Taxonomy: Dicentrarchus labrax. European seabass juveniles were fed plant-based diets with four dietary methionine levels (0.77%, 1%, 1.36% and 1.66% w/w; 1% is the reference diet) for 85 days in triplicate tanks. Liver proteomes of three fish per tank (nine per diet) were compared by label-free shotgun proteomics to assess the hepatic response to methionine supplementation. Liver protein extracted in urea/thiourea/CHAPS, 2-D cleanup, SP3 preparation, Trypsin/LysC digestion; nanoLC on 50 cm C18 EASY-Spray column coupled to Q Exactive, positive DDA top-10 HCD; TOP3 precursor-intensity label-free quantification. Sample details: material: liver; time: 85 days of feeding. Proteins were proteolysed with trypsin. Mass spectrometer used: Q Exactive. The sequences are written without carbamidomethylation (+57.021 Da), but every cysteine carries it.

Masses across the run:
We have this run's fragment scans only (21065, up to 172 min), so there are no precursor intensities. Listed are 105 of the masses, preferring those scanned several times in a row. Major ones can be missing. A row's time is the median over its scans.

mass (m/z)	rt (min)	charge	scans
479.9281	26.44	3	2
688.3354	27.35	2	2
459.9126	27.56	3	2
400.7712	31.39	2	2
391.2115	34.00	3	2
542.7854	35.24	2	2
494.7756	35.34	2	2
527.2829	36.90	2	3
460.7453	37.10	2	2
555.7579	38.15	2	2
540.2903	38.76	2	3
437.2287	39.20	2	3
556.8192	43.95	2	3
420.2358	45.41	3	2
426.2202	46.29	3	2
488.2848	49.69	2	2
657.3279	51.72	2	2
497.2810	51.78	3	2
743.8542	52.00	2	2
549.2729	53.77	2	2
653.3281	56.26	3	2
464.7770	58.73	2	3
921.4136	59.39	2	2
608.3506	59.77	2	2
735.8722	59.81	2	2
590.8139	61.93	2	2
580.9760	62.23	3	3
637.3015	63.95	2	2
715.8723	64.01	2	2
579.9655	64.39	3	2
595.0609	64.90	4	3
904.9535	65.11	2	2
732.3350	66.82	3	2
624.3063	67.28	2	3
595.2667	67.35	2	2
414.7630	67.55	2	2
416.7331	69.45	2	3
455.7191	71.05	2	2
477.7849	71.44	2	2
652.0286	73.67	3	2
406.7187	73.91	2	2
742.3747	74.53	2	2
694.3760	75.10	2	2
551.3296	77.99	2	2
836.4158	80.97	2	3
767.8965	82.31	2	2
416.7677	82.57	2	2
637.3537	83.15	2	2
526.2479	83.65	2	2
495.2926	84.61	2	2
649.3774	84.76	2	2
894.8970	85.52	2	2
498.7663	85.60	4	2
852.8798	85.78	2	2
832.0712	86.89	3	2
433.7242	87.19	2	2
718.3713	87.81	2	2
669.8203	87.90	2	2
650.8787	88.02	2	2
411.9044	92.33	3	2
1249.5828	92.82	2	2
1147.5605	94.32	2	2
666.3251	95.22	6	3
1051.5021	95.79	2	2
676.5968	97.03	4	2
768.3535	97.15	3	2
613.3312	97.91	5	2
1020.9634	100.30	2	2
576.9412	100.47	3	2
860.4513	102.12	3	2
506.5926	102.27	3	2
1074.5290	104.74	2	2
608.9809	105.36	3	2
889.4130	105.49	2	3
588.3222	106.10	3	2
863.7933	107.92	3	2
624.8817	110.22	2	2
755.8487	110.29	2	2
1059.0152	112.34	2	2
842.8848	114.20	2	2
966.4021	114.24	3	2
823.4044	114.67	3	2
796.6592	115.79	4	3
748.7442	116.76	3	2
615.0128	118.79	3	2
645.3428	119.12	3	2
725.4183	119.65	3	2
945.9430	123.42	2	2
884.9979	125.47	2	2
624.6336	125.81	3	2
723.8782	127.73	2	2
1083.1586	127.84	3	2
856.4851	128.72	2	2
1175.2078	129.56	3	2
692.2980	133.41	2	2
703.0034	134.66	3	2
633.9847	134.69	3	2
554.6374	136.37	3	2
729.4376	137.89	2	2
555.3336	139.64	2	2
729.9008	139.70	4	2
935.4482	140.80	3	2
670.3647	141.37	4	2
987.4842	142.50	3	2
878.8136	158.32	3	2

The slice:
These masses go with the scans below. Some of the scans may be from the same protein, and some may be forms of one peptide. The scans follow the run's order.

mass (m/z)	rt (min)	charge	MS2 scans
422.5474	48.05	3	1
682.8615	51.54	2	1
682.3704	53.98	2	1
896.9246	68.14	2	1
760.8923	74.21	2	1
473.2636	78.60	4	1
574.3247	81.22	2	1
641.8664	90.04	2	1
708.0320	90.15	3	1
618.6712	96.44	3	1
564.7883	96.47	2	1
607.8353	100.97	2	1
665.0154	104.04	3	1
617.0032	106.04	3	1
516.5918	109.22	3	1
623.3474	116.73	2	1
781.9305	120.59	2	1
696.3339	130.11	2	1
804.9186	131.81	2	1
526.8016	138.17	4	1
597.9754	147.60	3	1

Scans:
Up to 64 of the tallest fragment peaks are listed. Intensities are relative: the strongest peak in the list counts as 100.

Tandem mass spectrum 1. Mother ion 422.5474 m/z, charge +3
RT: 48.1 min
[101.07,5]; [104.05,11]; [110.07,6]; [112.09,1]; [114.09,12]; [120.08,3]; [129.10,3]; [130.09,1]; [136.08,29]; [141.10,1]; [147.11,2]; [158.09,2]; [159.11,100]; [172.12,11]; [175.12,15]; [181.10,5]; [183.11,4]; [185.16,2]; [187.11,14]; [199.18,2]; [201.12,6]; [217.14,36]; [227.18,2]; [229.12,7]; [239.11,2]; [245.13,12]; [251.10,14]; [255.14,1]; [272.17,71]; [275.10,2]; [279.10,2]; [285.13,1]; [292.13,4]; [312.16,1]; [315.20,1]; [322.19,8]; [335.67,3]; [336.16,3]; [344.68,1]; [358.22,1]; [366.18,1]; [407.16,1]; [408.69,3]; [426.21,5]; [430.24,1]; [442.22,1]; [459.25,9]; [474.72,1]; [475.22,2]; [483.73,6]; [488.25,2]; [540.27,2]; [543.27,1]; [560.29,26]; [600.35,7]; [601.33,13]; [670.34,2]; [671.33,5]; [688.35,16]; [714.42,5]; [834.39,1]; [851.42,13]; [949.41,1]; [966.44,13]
Peak identities: no ion series assigned
Best match: unassigned

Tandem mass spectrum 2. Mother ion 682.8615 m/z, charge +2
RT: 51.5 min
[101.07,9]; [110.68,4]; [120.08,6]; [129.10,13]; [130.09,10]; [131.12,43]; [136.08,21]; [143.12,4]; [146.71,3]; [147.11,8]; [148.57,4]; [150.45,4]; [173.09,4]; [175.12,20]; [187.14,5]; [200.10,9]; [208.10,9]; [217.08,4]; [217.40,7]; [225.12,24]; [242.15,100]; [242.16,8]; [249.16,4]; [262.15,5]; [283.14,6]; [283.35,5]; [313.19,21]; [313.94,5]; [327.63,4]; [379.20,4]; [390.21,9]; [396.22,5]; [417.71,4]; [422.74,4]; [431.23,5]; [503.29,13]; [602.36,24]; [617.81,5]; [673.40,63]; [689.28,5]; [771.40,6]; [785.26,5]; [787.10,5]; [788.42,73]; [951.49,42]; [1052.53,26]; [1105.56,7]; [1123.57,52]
Peak identities: 175.12 y1 +R, 262.15 y2 +S, 390.21 y3 +Q, 503.29 y4 +I, 602.36 y5 +V, 673.40 y6 +A, 788.42 y7 +N[+0.9840], 951.49 y8 +Y, 1052.53 y9 +T, 1123.57 y10 +A, 242.15 b2 +LQ, 313.19 b3 +A, 771.40 y7-NH3, 1105.56 y10-H2O, 225.12 b2-NH3, 396.22 b4-H2O, 173.09 internal AT, 200.10 internal QA, 101.07 imm Q, 136.08 imm Y
Best match: LQATYN[+0.9840]AVIQSR
Posterior probability: 99%
From: C-type lectin domain-containing protein (LOC127354689, A0A8C4ELJ4)

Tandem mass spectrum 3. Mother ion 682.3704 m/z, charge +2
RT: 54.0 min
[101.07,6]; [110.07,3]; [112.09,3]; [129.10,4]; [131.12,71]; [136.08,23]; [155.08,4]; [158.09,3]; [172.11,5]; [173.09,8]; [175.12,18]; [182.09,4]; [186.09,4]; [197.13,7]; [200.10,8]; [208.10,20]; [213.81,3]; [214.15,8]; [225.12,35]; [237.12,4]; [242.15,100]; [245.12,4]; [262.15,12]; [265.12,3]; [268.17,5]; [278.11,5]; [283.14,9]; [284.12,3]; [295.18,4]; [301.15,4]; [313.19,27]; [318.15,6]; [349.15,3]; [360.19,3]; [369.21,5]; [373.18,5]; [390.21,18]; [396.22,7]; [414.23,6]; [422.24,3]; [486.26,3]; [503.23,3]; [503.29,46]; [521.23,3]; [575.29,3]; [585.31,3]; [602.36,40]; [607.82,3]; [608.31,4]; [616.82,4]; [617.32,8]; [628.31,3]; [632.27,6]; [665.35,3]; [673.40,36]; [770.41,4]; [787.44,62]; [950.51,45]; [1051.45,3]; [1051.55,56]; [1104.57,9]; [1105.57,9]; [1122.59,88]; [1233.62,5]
Compared with scan 2, the neutral mass is about 0.98 Da lighter. Recurring here: that scan's b2, b3, y1, y2, y3, y4, y5 and y6. Shifted by that mass: that scan's y7 to 787.44, y8 to 950.51, y9 to 1051.55, y10 to 1122.59.
Peak identities: 175.12 y1 +R, 262.15 y2 +S, 390.21 y3 +Q, 503.29 y4 +I, 602.36 y5 +V, 673.40 y6 +A, 787.44 y7 +N, 950.51 y8 +Y, 1051.55 y9 +T, 1122.59 y10 +A, 242.15 b2 +LQ, 313.19 b3 +A, 414.23 b4 +T, 158.09 y1-NH3, 245.12 y2-NH3, 373.18 y3-NH3, 486.26 y4-NH3, 770.41 y7-NH3, 1104.57 y10-H2O, 1105.57 y10-NH3, 1233.62 y11-NH3, 616.82 y11-H2O 2+, 225.12 b2-NH3, 295.18 b3-H2O, 396.22 b4-H2O, 214.15 a2, 155.08 internal AT-H2O, 172.11 internal QA-CO, 173.09 internal AT, 186.09 internal NA, 200.10 internal QA, 237.12 internal TY-CO, 265.12 internal TY, 278.11 internal YN, 283.14 internal QAT-H2O, 301.15 internal QAT, 349.15 internal YNA, 101.07 imm Q, 112.09 imm R-NH3, 136.08 imm Y
Best match: LQATYNAVIQSR
Posterior probability: 99%
From: C-type lectin domain-containing protein (LOC127354689, A0A8C4ELJ4)

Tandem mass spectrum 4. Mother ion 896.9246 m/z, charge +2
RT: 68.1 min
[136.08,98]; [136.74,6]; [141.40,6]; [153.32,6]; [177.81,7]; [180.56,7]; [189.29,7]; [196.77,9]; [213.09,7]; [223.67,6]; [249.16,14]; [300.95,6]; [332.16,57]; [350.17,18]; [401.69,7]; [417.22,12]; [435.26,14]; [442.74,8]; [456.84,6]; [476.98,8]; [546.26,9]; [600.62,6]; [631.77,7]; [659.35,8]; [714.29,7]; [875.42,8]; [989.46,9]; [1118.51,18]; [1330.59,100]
Peak identities: 417.22 y4, 546.26 y5 +E, 659.35 y6 +L, 875.42 y8 +SE, 989.46 y9 +N, 1118.51 y10 +E, 1330.59 y12 +PD, 350.17 b3 +VSY, 332.16 b3-H2O, 213.09 internal PD, 136.08 imm Y
Best match: VSYIPDENSELEGGQR
Posterior probability: 99%
From: RRM domain-containing protein (A0A8P4G567)

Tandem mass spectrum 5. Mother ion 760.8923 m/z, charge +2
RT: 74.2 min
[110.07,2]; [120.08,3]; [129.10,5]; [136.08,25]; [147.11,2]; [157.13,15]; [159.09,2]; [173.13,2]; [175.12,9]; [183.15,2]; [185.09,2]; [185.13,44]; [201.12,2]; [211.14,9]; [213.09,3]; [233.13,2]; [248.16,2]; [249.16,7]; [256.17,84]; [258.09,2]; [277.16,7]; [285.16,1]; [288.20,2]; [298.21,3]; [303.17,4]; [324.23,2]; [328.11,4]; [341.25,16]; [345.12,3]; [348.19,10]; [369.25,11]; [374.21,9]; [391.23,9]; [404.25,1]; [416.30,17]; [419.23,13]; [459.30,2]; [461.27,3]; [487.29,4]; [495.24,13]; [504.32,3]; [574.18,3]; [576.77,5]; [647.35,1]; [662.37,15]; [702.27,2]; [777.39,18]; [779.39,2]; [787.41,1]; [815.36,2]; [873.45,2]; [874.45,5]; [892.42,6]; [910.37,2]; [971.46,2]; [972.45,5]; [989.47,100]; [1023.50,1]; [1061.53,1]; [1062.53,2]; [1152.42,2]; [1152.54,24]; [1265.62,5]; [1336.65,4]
Peak identities: 175.12 y1 +R, 288.20 y2 +L, 416.30 y3 +K, 662.37 y5 +MD, 777.39 y6 +D, 892.42 y7 +D, 989.47 y8 +P, 495.24 y8 2+, 1152.54 y9 +Y, 576.77 y9 2+, 1265.62 y10 +L, 1336.65 y11 +A, 185.13 b2 +IA, 256.17 b3 +A, 369.25 b4 +L, 971.46 y8-H2O, 972.45 b9-H2O, 157.13 a2, 341.25 a4, 185.09 internal PD-CO, 213.09 internal PD, 249.16 internal LY-CO, 277.16 internal LY, 328.11 internal PDD, 348.19 internal ALY, 374.21 internal LYP, 419.23 internal AALY, 574.18 internal PDDMD, 702.27 internal PDDMDK, 136.08 imm Y
Best match: IAALYPDDMDKLR
Posterior probability: 99%
From: Alpha-1,4 glucan phosphorylase (pygl, A0A8C4IMS3)

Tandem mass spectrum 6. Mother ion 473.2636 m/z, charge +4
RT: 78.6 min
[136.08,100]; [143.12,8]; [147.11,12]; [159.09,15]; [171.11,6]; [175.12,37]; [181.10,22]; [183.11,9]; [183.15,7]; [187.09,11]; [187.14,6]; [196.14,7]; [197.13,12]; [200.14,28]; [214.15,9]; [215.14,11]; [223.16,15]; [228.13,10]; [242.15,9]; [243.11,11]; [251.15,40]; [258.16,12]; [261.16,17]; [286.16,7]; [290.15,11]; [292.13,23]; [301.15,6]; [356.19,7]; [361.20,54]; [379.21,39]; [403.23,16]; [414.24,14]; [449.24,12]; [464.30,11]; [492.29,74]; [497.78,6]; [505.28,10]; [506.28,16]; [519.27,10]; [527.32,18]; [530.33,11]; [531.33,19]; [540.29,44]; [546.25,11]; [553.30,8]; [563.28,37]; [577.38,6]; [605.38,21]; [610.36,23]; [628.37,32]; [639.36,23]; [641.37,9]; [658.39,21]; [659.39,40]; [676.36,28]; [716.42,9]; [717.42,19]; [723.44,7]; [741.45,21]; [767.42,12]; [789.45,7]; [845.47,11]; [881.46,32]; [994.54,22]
Peak identities: 175.12 y1 +R, 290.15 y2 +D, 403.23 y3 +L, 540.29 y4 +H, 639.36 y5 +V, 767.42 y6 +Q, 881.46 y7 +N, 994.54 y8 +I, 497.78 y8 2+, 251.15 b2 +HL, 379.21 b3 +Q, 492.29 b4 +I, 605.38 b5 +I, 553.30 y9-NH3 2+, 361.20 b3-H2O, 223.16 a2, 464.30 a4, 577.38 a5, 200.14 internal IN-CO, 214.15 internal LQ-CO, 228.13 internal IN, 242.15 internal LQ, 243.11 internal NQ, 292.13 internal YQ, 356.19 internal QIN, 136.08 imm Y
Best match: HLQIIYQINQVHLDR
Posterior probability: 99%
From: Alpha-1,4 glucan phosphorylase (pygl, A0A8C4IMS3)
Probably co-isolated: KGDILTLLNSTNK/3 at m/z 472.94, with 147.11 y1, 261.16 y2, 301.15 b3, 414.24 b4, 449.24 y4, 527.32 b5, 563.28 y5, 628.37 b6, 676.36 y6, 741.45 b7, 789.45 y7

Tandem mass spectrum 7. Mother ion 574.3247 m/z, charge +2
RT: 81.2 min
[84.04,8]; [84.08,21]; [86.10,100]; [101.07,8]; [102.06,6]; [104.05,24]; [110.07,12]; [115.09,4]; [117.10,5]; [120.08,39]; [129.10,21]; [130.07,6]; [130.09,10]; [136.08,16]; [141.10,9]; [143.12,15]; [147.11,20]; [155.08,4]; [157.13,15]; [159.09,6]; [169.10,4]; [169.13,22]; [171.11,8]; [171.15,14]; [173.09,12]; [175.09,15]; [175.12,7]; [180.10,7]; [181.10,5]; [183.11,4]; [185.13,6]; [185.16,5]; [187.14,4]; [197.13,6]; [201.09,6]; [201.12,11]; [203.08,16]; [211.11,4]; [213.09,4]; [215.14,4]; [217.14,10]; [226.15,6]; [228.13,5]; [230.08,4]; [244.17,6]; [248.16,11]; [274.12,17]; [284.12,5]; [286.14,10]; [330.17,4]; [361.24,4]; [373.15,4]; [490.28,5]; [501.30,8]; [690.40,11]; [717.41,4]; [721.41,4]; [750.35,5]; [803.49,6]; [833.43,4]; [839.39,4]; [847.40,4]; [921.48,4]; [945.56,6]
Peak identities: 147.11 y1 +K, 248.16 y2 +T, 361.24 y3 +L, 490.28 y4 +E, 690.40 y6 +SL, 803.49 y7 +I, 945.56 y9 +AA, 203.08 b2 +MA, 274.12 b3 +A, 129.10 y1-H2O, 130.09 y1-NH3, 175.09 a2, 330.17 internal SLE, 84.04 imm E-H2O, 84.08 imm K-NH3, 86.10 imm L/I, 102.06 imm E, 104.05 imm M
Best match: MAAAISLELTK
Posterior probability: 99%
From: Carboxypeptidase (scpep1, A0A8C4IPL0)

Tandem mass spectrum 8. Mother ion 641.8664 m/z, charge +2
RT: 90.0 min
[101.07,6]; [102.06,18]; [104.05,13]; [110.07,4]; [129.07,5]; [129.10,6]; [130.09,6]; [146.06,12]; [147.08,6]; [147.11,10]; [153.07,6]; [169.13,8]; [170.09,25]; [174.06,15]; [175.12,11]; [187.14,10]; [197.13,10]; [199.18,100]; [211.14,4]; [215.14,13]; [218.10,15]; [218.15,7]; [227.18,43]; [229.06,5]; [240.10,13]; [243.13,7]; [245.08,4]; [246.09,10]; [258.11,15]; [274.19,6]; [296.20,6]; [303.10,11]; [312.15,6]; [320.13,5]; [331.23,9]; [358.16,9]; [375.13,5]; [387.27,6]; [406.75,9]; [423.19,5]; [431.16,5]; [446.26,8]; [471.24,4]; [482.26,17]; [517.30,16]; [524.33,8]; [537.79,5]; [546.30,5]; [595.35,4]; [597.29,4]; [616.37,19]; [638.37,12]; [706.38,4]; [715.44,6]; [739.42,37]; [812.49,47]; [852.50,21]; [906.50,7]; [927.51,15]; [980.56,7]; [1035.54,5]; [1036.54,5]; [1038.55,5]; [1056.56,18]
Peak identities: 147.11 y1 +K, 218.15 y2 +A, 331.23 y3 +I, 446.26 y4 +D, 517.30 y5 +A, 616.37 y6 +V, 715.44 y7 +V, 812.49 y8 +P, 406.75 y8 2+, 927.51 y9 +D, 1056.56 y10 +E, 227.18 b2 +LL, 471.24 b4 +ED, 129.10 y1-H2O, 130.09 y1-NH3, 1038.55 y10-H2O, 199.18 a2, 169.13 internal PV-CO, 197.13 internal PV, 215.14 internal LE-CO, 243.13 internal LE, 245.08 internal ED, 296.20 internal PVV, 312.15 internal DPV, 358.16 internal LED, 482.26 internal PVVAD, 595.35 internal PVVADI, 102.06 imm E
Best match: LLEDPVVADIAK
Posterior probability: 99%
From: alcohol dehydrogenase (NADP(+)) (zgc:56622, A0A8P4KMF4)

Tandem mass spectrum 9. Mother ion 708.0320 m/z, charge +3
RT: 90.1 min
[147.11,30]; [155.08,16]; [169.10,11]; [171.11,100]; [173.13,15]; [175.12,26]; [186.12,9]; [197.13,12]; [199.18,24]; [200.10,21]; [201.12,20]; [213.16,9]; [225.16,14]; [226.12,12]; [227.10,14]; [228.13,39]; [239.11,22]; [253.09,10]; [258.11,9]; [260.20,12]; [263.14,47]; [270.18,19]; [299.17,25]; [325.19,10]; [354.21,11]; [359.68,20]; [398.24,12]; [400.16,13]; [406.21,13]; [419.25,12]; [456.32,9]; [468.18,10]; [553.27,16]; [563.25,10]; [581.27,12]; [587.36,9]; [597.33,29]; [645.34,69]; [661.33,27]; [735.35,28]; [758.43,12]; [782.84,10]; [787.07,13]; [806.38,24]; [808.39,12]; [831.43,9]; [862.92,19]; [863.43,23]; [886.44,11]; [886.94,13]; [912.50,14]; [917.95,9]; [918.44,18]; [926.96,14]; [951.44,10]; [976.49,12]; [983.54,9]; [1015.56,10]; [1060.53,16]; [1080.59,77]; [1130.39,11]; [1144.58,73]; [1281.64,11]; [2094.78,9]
Peak identities: 175.12 y1 +R, 419.25 y3 +LM, 645.34 y5 +PE, 758.43 y6 +I, 976.49 y8 +M[+15.9949]A, 1144.58 y10 +PA, 1281.64 y11 +H, 806.38 y14 2+ +NDT, 862.92 y15 2+ +L, 926.96 y16 2+ +Q, 171.11 b2 +VA, 270.18 b3 +V, 398.24 b4 +Q, 912.50 y8-CH4SO, 983.54 y9-CH4SO, 1080.59 y10-CH4SO, 917.95 y16-H2O 2+, 918.44 y16-NH3 2+, 299.17 internal AVQ, 468.18 internal NDTH, 863.43 y15 2+ isotope
Best match: VAVQLNDTHPAM[+15.9949]AIPELMR
Posterior probability: 99%
From: Alpha-1,4 glucan phosphorylase (pygl, A0A8C4IMS3)

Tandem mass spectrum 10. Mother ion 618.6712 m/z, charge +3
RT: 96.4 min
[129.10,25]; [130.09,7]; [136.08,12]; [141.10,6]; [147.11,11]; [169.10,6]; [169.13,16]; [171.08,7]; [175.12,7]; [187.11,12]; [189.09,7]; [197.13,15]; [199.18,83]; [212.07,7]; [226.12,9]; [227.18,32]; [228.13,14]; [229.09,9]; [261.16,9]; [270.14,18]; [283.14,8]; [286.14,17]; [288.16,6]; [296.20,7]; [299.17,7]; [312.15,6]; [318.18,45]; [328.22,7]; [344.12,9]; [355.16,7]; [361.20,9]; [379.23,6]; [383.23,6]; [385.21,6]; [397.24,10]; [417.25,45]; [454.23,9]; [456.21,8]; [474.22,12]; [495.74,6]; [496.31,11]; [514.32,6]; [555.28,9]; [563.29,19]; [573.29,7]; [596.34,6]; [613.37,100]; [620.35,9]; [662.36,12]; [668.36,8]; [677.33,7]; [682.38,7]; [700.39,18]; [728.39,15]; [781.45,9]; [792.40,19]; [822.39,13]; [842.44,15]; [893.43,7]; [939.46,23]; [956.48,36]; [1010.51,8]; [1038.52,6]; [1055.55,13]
Peak identities: 147.11 y1 +K, 261.16 y2 +N, 318.18 y3 +G, 417.25 y4 +V, 613.37 y6 +PV, 728.39 y7 +D, 842.44 y8 +N, 956.48 y9 +N, 1055.55 y10 +V, 227.18 b2 +LI, 328.22 b3 +T, 514.32 b5 +SV, 700.39 b7 +AD, 129.10 y1-H2O, 130.09 y1-NH3, 596.34 y6-NH3, 939.46 y9-NH3, 1038.52 y10-NH3, 397.24 b4-H2O, 496.31 b5-H2O, 682.38 b7-H2O, 781.45 b8-H2O, 199.18 a2, 169.10 internal SV-H2O, 169.13 internal PV-CO, 171.08 internal TS-H2O, 187.11 internal SV, 189.09 internal TS, 197.13 internal PV, 229.09 internal NN, 270.14 internal TSV-H2O, 286.14 internal VAD, 288.16 internal TSV, 296.20 internal PVV, 312.15 internal DPV, 344.12 internal NND, 385.21 internal VADV
Best match: LITSVADVVNNDPVVGNK
Posterior probability: 99%
From: Alpha-1,4 glucan phosphorylase (pygl, A0A8C4IMS3)

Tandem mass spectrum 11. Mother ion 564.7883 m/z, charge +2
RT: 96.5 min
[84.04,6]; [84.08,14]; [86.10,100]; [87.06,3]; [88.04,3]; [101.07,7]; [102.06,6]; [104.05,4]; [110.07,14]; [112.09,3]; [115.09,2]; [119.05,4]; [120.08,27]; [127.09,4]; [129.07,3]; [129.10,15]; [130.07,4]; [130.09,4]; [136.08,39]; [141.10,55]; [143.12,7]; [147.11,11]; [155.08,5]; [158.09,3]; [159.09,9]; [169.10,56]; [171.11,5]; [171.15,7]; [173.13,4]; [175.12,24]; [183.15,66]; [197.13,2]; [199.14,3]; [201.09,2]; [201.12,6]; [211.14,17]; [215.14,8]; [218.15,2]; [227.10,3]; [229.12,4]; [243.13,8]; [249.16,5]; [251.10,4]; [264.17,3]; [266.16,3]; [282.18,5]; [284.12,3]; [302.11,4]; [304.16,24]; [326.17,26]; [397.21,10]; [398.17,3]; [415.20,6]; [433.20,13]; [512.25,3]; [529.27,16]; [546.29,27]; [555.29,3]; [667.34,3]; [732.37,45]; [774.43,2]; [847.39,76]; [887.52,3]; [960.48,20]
Peak identities: 175.12 y1 +R, 304.16 y2 +E, 433.20 y3 +E, 546.29 y4 +L, 732.37 y5 +W, 847.39 y6 +D, 960.48 y7 +I, 529.27 y8 2+ +P, 169.10 b2 +AP, 282.18 b3 +I, 397.21 b4 +D, 158.09 y1-NH3, 415.20 y3-H2O, 264.17 b3-H2O, 141.10 a2, 183.15 internal PI-CO, 201.12 internal ID-CO, 211.14 internal PI, 215.14 internal LE-CO, 229.12 internal ID, 243.13 internal LE, 302.11 internal DW, 326.17 internal PID, 512.25 internal PIDW, 84.04 imm E-H2O, 86.10 imm L/I, 88.04 imm D, 102.06 imm E, 112.09 imm R-NH3, 159.09 imm W
Best match: APIDWLEER
Posterior probability: 99%
From: Alpha-1,3/1,6-mannosyltransferase ALG2 (alg2, A0A8C4E7Q5)

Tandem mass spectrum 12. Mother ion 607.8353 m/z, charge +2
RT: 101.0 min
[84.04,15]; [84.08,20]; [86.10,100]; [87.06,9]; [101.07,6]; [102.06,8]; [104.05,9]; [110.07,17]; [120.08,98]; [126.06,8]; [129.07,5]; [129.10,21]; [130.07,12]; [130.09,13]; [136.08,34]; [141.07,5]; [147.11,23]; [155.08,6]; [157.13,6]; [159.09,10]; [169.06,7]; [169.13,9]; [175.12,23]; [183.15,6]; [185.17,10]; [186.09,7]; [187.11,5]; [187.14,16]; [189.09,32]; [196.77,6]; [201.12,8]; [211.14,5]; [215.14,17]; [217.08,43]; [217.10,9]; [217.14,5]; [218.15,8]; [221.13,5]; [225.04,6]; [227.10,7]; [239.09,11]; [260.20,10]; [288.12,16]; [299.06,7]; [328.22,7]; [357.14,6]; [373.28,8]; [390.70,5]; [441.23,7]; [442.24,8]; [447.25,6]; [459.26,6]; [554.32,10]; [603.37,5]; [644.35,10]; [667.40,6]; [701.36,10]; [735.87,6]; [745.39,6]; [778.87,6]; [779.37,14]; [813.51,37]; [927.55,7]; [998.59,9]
Peak identities: 147.11 y1 +K, 260.20 y2 +L, 373.28 y3 +I, 603.37 y5 +TE, 813.51 y7 +PL, 927.55 y8 +N, 998.59 y9 +A, 217.08 b2 +SE, 288.12 b3 +A, 129.10 y1-H2O, 130.09 y1-NH3, 189.09 a2, 441.23 internal PLTE, 554.32 internal PLTEI, 667.40 internal PLTEIL, 84.04 imm E-H2O, 84.08 imm K-NH3, 86.10 imm L/I, 87.06 imm N, 102.06 imm E
Best match: SEANPLTEILK
Posterior probability: 99%
From: Splicing factor 45 (A0A8P4KKI3)

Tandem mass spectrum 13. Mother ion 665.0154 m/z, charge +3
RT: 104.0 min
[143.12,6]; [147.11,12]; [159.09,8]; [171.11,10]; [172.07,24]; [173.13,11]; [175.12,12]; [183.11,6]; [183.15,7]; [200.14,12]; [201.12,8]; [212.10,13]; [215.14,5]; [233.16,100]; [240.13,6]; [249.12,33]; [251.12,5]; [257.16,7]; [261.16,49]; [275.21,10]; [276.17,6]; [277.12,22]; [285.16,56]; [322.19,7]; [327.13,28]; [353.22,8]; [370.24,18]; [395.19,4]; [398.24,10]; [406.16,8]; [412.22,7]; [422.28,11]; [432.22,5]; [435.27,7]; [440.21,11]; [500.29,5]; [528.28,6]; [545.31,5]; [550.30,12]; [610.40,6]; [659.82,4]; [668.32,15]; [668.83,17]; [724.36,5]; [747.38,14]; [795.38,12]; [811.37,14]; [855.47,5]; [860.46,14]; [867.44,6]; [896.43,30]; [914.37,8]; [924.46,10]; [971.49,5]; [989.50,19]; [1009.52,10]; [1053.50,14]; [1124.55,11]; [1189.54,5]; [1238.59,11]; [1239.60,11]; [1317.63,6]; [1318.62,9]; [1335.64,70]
Peak identities: 147.11 y1 +K, 275.21 y2 +K, 422.28 y3 +F, 795.38 y6 +EED, 896.43 y7 +T, 1009.52 y8 +I, 1124.55 y9 +D, 1238.59 y10 +N, 1335.64 y11 +P, 668.32 y11 2+, 261.16 b2 +LF, 545.31 b5 +IGN, 1317.63 y11-H2O, 1318.62 y11-NH3, 659.82 y11-NH3 2+, 528.28 b5-NH3, 233.16 a2, 143.12 internal IG-CO, 171.11 internal IG, 172.07 internal GN, 212.10 internal PN, 215.14 internal IT, 276.17 internal FK, 285.16 internal IGN, 327.13 internal PND, 398.24 internal IGNL, 432.22 internal FIGN, 440.21 internal LPND, 668.83 y11 2+ isotope, 1239.60 y10 isotope
Best match: LFIGNLPNDITEEDFKK
Posterior probability: 99%
From: Splicing factor proline/glutamine-rich (sfpq, A0A8P4KGM0)

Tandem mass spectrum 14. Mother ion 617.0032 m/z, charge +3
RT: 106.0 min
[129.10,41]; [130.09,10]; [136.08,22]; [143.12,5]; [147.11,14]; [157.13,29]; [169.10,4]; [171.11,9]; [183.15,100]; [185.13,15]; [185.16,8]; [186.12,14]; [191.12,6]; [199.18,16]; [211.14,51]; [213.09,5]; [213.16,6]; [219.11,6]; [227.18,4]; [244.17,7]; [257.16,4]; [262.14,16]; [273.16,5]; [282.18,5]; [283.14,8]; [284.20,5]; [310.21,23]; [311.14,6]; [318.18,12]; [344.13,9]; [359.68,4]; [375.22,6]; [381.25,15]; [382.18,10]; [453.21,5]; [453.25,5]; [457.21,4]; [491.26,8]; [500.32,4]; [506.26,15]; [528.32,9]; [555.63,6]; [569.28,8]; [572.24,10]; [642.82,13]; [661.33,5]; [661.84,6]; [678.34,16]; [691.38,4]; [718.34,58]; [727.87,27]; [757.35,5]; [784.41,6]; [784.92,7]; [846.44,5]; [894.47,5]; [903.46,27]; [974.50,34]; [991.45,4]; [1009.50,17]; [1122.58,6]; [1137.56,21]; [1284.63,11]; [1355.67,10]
Peak identities: 147.11 y1 +K, 262.14 y2 +D, 375.22 y3 +L, 506.26 y4 +M, 718.34 y6 +PD, 359.68 y6 2+, 846.44 y7 +K, 903.46 y8 +G, 974.50 y9 +A, 1137.56 y10 +Y, 569.28 y10 2+, 1284.63 y11 +F, 642.82 y11 2+, 1355.67 y12 +A, 678.34 y12 2+, 727.87 y13 2+ +V, 784.41 y14 2+ +I, 555.63 y15 3+ +P, 185.13 b2 +LA, 282.18 b3 +P, 129.10 y1-H2O, 130.09 y1-NH3, 157.13 a2, 143.12 internal VA-CO, 169.10 internal AP, 171.11 internal VA, 183.15 internal PI-CO, 185.16 internal IV-CO, 186.12 internal GK, 191.12 internal AF-CO, 211.14 internal PI, 213.09 internal PD, 213.16 internal IV, 219.11 internal AF, 257.16 internal AGK, 283.14 internal FY-CO, 284.20 internal IVA, 310.21 internal PIV, 311.14 internal FY, 318.18 internal VAF, 344.13 internal PDM, 381.25 internal APIV, 382.18 internal AFY, 453.21 internal AFYA, 457.21 internal PDML, 528.32 internal PIVAF, 572.24 internal PDMLD, 691.38 internal PIVAFY, 136.08 imm Y, 784.92 y14 2+ isotope
Best match: LAPIVAFYAGKPDMLDK
Posterior probability: 99%
From: Crystallin J1C (A0A8C4I4B9)

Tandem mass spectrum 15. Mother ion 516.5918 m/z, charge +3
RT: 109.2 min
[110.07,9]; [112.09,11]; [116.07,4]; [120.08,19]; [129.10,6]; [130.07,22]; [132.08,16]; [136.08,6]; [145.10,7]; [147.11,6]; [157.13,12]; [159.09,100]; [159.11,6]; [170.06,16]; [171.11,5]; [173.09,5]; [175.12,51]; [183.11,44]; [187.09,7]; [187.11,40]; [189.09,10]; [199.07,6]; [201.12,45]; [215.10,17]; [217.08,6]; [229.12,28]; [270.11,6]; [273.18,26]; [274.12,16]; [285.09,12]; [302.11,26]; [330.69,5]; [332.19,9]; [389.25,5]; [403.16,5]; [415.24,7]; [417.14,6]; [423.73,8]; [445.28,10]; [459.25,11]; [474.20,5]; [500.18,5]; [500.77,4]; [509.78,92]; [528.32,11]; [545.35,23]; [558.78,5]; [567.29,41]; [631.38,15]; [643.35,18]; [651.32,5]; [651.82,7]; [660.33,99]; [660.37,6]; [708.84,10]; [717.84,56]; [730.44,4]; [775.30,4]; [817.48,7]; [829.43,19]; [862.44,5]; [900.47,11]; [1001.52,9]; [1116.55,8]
Peak identities: 175.12 y1 +R, 545.35 y4 +LTR, 273.18 y4 2+, 660.37 y5 +D, 330.69 y5 2+, 423.73 y6 2+ +W, 459.25 y7 2+ +A, 509.78 y8 2+ +T, 567.29 y9 2+ +D, 660.33 y10 2+ +W, 717.84 y11 2+ +D, 229.12 b2 +LD, 415.24 y3-NH3, 528.32 y4-NH3, 643.35 y5-NH3, 829.43 y6-NH3, 900.47 y7-NH3, 1001.52 y8-NH3, 500.77 y8-H2O 2+, 1116.55 y9-NH3, 558.78 y9-NH3 2+, 651.32 y10-H2O 2+, 651.82 y10-NH3 2+, 708.84 y11-H2O 2+, 201.12 a2, 145.10 internal TA-CO, 173.09 internal TA, 189.09 internal DT-CO, 199.07 internal DT-H2O, 217.08 internal DT, 274.12 internal DW-CO, 302.11 internal DW, 403.16 internal WDT, 417.14 internal DWD, 474.20 internal WDTA, 112.09 imm R-NH3, 159.09 imm W
Best match: LDWDTAWDLTRR
Posterior probability: 99%
From: Alpha-1,4 glucan phosphorylase (pygl, A0A8C4IMS3)

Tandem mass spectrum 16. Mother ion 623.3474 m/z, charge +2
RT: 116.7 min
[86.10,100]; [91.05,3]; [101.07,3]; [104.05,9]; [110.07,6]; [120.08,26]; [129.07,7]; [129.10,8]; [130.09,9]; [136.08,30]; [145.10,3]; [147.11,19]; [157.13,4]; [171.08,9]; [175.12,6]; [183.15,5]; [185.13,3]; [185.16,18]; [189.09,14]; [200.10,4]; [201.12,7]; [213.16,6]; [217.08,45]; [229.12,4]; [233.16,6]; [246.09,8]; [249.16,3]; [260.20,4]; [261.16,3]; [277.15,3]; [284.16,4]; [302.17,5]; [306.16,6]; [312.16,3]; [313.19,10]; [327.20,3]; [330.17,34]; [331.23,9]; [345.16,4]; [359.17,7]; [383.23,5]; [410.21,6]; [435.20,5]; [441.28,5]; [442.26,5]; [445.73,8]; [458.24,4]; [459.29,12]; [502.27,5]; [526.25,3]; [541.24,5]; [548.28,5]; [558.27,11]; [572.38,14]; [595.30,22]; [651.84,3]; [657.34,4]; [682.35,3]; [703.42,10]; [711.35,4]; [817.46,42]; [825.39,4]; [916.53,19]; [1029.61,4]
Peak identities: 147.11 y1 +K, 260.20 y2 +I, 331.23 y3 +A, 459.29 y4 +Q, 572.38 y5 +I, 703.42 y6 +M, 817.46 y7 +N, 916.53 y8 +V, 1029.61 y9 +L, 217.08 b2 +TD, 330.17 b3 +L, 129.10 y1-H2O, 130.09 y1-NH3, 441.28 y4-H2O, 442.26 y4-NH3, 312.16 b3-H2O, 526.25 b5-NH3, 189.09 a2, 302.17 a3, 157.13 internal AI-CO, 185.13 internal AI, 185.16 internal LV-CO, 200.10 internal QA, 201.12 internal DL-CO, 213.16 internal LV, 229.12 internal DL, 246.09 internal NM, 313.19 internal IQA, 327.20 internal LVN, 345.16 internal VNM, 359.17 internal NMI, 458.24 internal LVNM, 86.10 imm L/I, 101.07 imm Q, 104.05 imm M
Best match: TDLVNMIQAIK
Posterior probability: 99%
From: Acid ceramidase (asah1b, A0A8C4IGN0)
Probably co-isolated: VRVPDDHAIADLAMYNYIEMR/4 at m/z 623.81, with 175.12 y1, 306.16 y2, 435.20 y3, 548.28 y4, 682.35 b6, 711.35 y5, 825.39 y6

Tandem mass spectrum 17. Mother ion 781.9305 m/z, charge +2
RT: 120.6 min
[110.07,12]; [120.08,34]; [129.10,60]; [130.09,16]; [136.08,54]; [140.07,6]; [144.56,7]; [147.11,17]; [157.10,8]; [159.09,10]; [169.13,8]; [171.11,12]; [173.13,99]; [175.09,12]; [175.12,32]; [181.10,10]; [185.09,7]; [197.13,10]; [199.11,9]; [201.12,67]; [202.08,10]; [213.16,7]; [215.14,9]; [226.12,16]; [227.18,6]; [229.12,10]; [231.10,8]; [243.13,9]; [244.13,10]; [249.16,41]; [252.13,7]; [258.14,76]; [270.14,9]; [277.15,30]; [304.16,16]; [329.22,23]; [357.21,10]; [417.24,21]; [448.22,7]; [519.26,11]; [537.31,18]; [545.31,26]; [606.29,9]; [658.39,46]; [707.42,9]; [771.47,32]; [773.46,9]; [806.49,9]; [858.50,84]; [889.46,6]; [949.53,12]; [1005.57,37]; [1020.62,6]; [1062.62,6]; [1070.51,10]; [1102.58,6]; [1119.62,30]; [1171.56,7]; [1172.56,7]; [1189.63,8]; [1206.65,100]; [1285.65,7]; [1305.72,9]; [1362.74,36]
Peak identities: 175.12 y1 +R, 304.16 y2 +E, 417.24 y3 +L, 545.31 y4 +Q, 658.39 y5 +L, 771.47 y6 +I, 858.50 y7 +S, 1005.57 y8 +F, 1119.62 y9 +N, 1206.65 y10 +S, 1305.72 y11 +V, 1362.74 y12 +G, 201.12 b2 +SI, 258.14 b3 +G, 357.21 b4 +V, 1102.58 y9-NH3, 1189.63 y10-NH3, 173.13 a2, 329.22 a4, 129.10 internal GV-CO, 157.10 internal GV, 171.11 internal IG, 202.08 internal SN, 215.14 internal LE-CO, 226.12 internal GVS-H2O, 227.18 internal IL, 243.13 internal LE, 244.13 internal GVS, 448.22 internal VSNF, 120.08 imm F
Best match: SIGVSNFSILQLER
Posterior probability: 99%
From: alcohol dehydrogenase (NADP(+)) (zgc:56622, A0A8P4KMF4)

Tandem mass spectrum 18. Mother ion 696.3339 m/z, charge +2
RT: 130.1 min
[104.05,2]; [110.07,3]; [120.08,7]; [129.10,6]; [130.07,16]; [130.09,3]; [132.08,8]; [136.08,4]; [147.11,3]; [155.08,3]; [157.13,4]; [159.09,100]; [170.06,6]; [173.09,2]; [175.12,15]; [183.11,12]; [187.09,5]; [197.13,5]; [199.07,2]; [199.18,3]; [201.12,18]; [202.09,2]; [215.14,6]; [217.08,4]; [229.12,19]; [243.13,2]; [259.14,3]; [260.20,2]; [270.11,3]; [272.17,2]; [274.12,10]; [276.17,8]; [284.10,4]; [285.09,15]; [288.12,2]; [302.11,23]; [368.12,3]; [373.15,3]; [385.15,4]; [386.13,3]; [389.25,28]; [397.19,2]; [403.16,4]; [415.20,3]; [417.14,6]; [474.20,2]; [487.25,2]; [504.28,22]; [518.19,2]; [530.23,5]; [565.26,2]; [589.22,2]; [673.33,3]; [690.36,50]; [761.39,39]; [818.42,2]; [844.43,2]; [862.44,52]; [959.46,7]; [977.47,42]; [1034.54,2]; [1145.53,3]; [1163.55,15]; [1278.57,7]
Compared with scan 15, the neutral mass is about 156.10 Da lighter. The peaks in common include scan 15's b2 and y1. Shifted by that mass: scan 15's y4 to 389.25 (y3 here), y5 to 504.28 (y4 here).
Peak identities: 175.12 y1 +R, 276.17 y2 +T, 389.25 y3 +L, 504.28 y4 +D, 690.36 y5 +W, 761.39 y6 +A, 862.44 y7 +T, 977.47 y8 +D, 1163.55 y9 +W, 1278.57 y10 +D, 229.12 b2 +LD, 415.20 b3 +W, 530.23 b4 +D, 259.14 y2-NH3, 487.25 y4-NH3, 673.33 y5-NH3, 844.43 y7-H2O, 959.46 y8-H2O, 1145.53 y9-H2O, 397.19 b3-H2O, 201.12 a2, 155.08 internal TA-H2O, 173.09 internal TA, 197.13 internal LT-H2O, 199.07 internal DT-H2O, 215.14 internal LT, 217.08 internal DT, 270.11 internal DTA-H2O, 274.12 internal DW-CO, 288.12 internal DTA, 302.11 internal DW, 373.15 internal AWD, 385.15 internal WDT-H2O, 403.16 internal WDT, 417.14 internal DWD, 474.20 internal WDTA, 518.19 internal DWDT, 159.09 imm W
Best match: LDWDTAWDLTR
Posterior probability: 99%
From: Alpha-1,4 glucan phosphorylase (pygl, A0A8C4IMS3)

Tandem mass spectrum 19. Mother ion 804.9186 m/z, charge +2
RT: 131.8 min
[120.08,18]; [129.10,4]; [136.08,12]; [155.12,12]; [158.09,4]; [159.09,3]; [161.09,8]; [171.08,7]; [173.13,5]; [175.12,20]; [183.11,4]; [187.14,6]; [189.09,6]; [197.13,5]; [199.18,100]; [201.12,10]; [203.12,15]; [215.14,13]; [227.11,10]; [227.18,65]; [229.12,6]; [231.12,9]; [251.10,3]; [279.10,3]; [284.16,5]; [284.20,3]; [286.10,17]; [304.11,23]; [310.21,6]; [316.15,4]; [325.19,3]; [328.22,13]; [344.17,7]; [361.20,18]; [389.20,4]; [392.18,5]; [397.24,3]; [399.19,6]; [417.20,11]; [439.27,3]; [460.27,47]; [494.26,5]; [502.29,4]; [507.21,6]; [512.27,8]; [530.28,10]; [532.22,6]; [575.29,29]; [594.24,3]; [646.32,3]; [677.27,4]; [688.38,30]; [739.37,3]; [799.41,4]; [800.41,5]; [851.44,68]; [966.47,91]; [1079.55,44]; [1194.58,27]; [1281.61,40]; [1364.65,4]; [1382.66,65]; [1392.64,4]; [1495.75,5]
Peak identities: 175.12 y1 +R, 361.20 y2 +W, 460.27 y3 +V, 575.29 y4 +D, 688.38 y5 +I, 851.44 y6 +Y, 966.47 y7 +D, 1079.55 y8 +I, 1194.58 y9 +D, 1281.61 y10 +S, 1382.66 y11 +T, 1495.75 y12 +L, 227.18 b2 +IL, 328.22 b3 +T, 530.28 b5 +SD, 158.09 y1-NH3, 344.17 y2-NH3, 1364.65 y11-H2O, 739.37 y12-H2O 2+, 310.21 b3-H2O, 397.24 b4-H2O, 512.27 b5-H2O, 199.18 a2, 502.29 a5, 161.09 internal TS-CO, 171.08 internal TS-H2O, 187.14 internal LT-CO, 189.09 internal TS, 197.13 internal LT-H2O, 201.12 internal DI-CO, 215.14 internal LT, 229.12 internal DI, 251.10 internal DY-CO, 279.10 internal DY, 286.10 internal TSD-H2O, 304.11 internal TSD, 316.15 internal SDI, 392.18 internal IDY, 417.20 internal LTSD, 507.21 internal DIDY, 136.08 imm Y, 159.09 imm W
Best match: ILTSDIDYIDVWR
Posterior probability: 99%
From: alcohol dehydrogenase (NADP(+)) (zgc:56622, A0A8P4KMF4)

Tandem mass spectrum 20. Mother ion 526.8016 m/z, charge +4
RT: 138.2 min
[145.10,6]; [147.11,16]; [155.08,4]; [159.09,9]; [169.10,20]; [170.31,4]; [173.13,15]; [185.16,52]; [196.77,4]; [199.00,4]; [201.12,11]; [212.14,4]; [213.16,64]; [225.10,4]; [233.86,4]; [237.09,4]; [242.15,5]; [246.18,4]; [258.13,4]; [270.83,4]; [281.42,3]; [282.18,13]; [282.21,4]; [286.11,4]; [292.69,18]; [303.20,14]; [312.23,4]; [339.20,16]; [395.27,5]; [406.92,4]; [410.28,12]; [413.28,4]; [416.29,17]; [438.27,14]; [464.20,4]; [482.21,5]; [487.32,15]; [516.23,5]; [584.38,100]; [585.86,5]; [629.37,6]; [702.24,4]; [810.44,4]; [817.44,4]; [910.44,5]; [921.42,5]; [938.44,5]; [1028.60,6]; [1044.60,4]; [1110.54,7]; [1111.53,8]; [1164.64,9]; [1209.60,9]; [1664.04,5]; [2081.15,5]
Peak identities: 147.11 y1 +K, 246.18 y2 +V, 303.20 y3 +G, 416.29 y4 +L, 487.32 y5 +A, 584.38 y6 +P, 292.69 y6 2+, 213.16 b2 +VL, 312.23 b3 +V, 413.28 b4 +T, 1164.64 b11, 395.27 b4-H2O, 185.16 a2, 169.10 internal PA, 173.13 internal VT-CO, 201.12 internal VT, 225.10 internal HS, 242.15 internal ALG, 282.18 internal PAL, 339.20 internal AVPA, 438.27 internal PALGV, 482.21 internal HSWA, 159.09 imm W
Best match: VLVTAEDVLHSWAVPALGVK
Posterior probability: 99%
From: Cytochrome c oxidase subunit 2 (COX2, A0A0A7BWW5)

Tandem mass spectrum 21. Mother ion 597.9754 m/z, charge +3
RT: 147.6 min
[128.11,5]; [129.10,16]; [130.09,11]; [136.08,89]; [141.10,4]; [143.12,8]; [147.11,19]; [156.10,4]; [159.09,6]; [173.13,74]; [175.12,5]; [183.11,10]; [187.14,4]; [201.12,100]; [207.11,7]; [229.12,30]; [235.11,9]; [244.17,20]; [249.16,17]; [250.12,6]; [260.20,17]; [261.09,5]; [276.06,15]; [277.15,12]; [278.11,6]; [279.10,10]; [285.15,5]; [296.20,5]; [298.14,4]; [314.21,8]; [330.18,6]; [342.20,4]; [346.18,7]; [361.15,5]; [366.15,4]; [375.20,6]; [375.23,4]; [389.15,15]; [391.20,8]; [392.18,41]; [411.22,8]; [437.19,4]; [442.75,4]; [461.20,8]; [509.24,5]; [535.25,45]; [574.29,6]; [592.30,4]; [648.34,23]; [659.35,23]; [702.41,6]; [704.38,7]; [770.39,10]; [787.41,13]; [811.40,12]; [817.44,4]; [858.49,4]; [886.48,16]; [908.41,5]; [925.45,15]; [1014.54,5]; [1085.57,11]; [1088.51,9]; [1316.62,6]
Peak identities: 147.11 y1 +K, 244.17 y2 +P, 375.20 y3 +M, 659.35 y6 +GLN, 330.18 y6 2+, 787.41 y7 +Q, 886.48 y8 +V, 1014.54 y9 +Q, 1085.57 y10 +A, 229.12 b2 +DI, 342.20 b3 +L, 129.10 y1-H2O, 130.09 y1-NH3, 770.39 y7-NH3, 411.22 b4-H2O, 201.12 a2, 314.21 a3, 592.30 prec-NH3 3+, 285.15 internal VQG, 366.15 internal SFM, 437.19 internal SFMA
Best match: DILSFMAQVQGLNMPK
Posterior probability: 99%
From: Phosphorylase b kinase regulatory subunit (phka2, A0A8C4I745)

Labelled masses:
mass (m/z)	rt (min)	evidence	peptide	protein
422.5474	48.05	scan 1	unassigned	-
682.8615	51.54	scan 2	LQATYN[+0.9840]AVIQSR	C-type lectin domain-containing protein (A0A8C4ELJ4)
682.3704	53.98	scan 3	LQATYNAVIQSR	C-type lectin domain-containing protein (A0A8C4ELJ4)
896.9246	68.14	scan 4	VSYIPDENSELEGGQR	RRM domain-containing protein (A0A8P4G567)
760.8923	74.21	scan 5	IAALYPDDMDKLR	pygl
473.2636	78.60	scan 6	HLQIIYQINQVHLDR	pygl
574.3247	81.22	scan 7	MAAAISLELTK	scpep1
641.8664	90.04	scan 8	LLEDPVVADIAK	alcohol dehydrogenase (NADP(+)) (A0A8P4KMF4)
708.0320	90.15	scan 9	VAVQLNDTHPAM[+15.9949]AIPELMR	pygl
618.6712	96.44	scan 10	LITSVADVVNNDPVVGNK	pygl
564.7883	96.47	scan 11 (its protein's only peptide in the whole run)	APIDWLEER	alg2 (rests on one peptide)
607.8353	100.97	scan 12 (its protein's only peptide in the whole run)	SEANPLTEILK	Splicing factor 45 (A0A8P4KKI3) (rests on one peptide)
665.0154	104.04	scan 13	LFIGNLPNDITEEDFKK	sfpq
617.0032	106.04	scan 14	LAPIVAFYAGKPDMLDK	Crystallin J1C (A0A8C4I4B9)
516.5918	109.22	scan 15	LDWDTAWDLTRR	pygl
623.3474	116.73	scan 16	TDLVNMIQAIK	asah1b
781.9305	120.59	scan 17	SIGVSNFSILQLER	alcohol dehydrogenase (NADP(+)) (A0A8P4KMF4)
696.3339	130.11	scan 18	LDWDTAWDLTR	pygl
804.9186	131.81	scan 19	ILTSDIDYIDVWR	alcohol dehydrogenase (NADP(+)) (A0A8P4KMF4)
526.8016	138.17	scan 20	VLVTAEDVLHSWAVPALGVK	COX2
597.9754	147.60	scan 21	DILSFMAQVQGLNMPK	phka2

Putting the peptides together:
- Scans 5, 6, 9, 10, 15 and 18: 6 peptides of Alpha-1,4 glucan phosphorylase (pygl, A0A8C4IMS3). These scans cover residues 371-389, 397-408, 437-464 and 660-677 of its 892 residues.
- Scans 8, 17 and 19: 3 peptides of alcohol dehydrogenase (NADP(+)) (zgc:56622, A0A8P4KMF4). These scans cover residues 141-153, 166-179 and 240-251 of its 325 residues.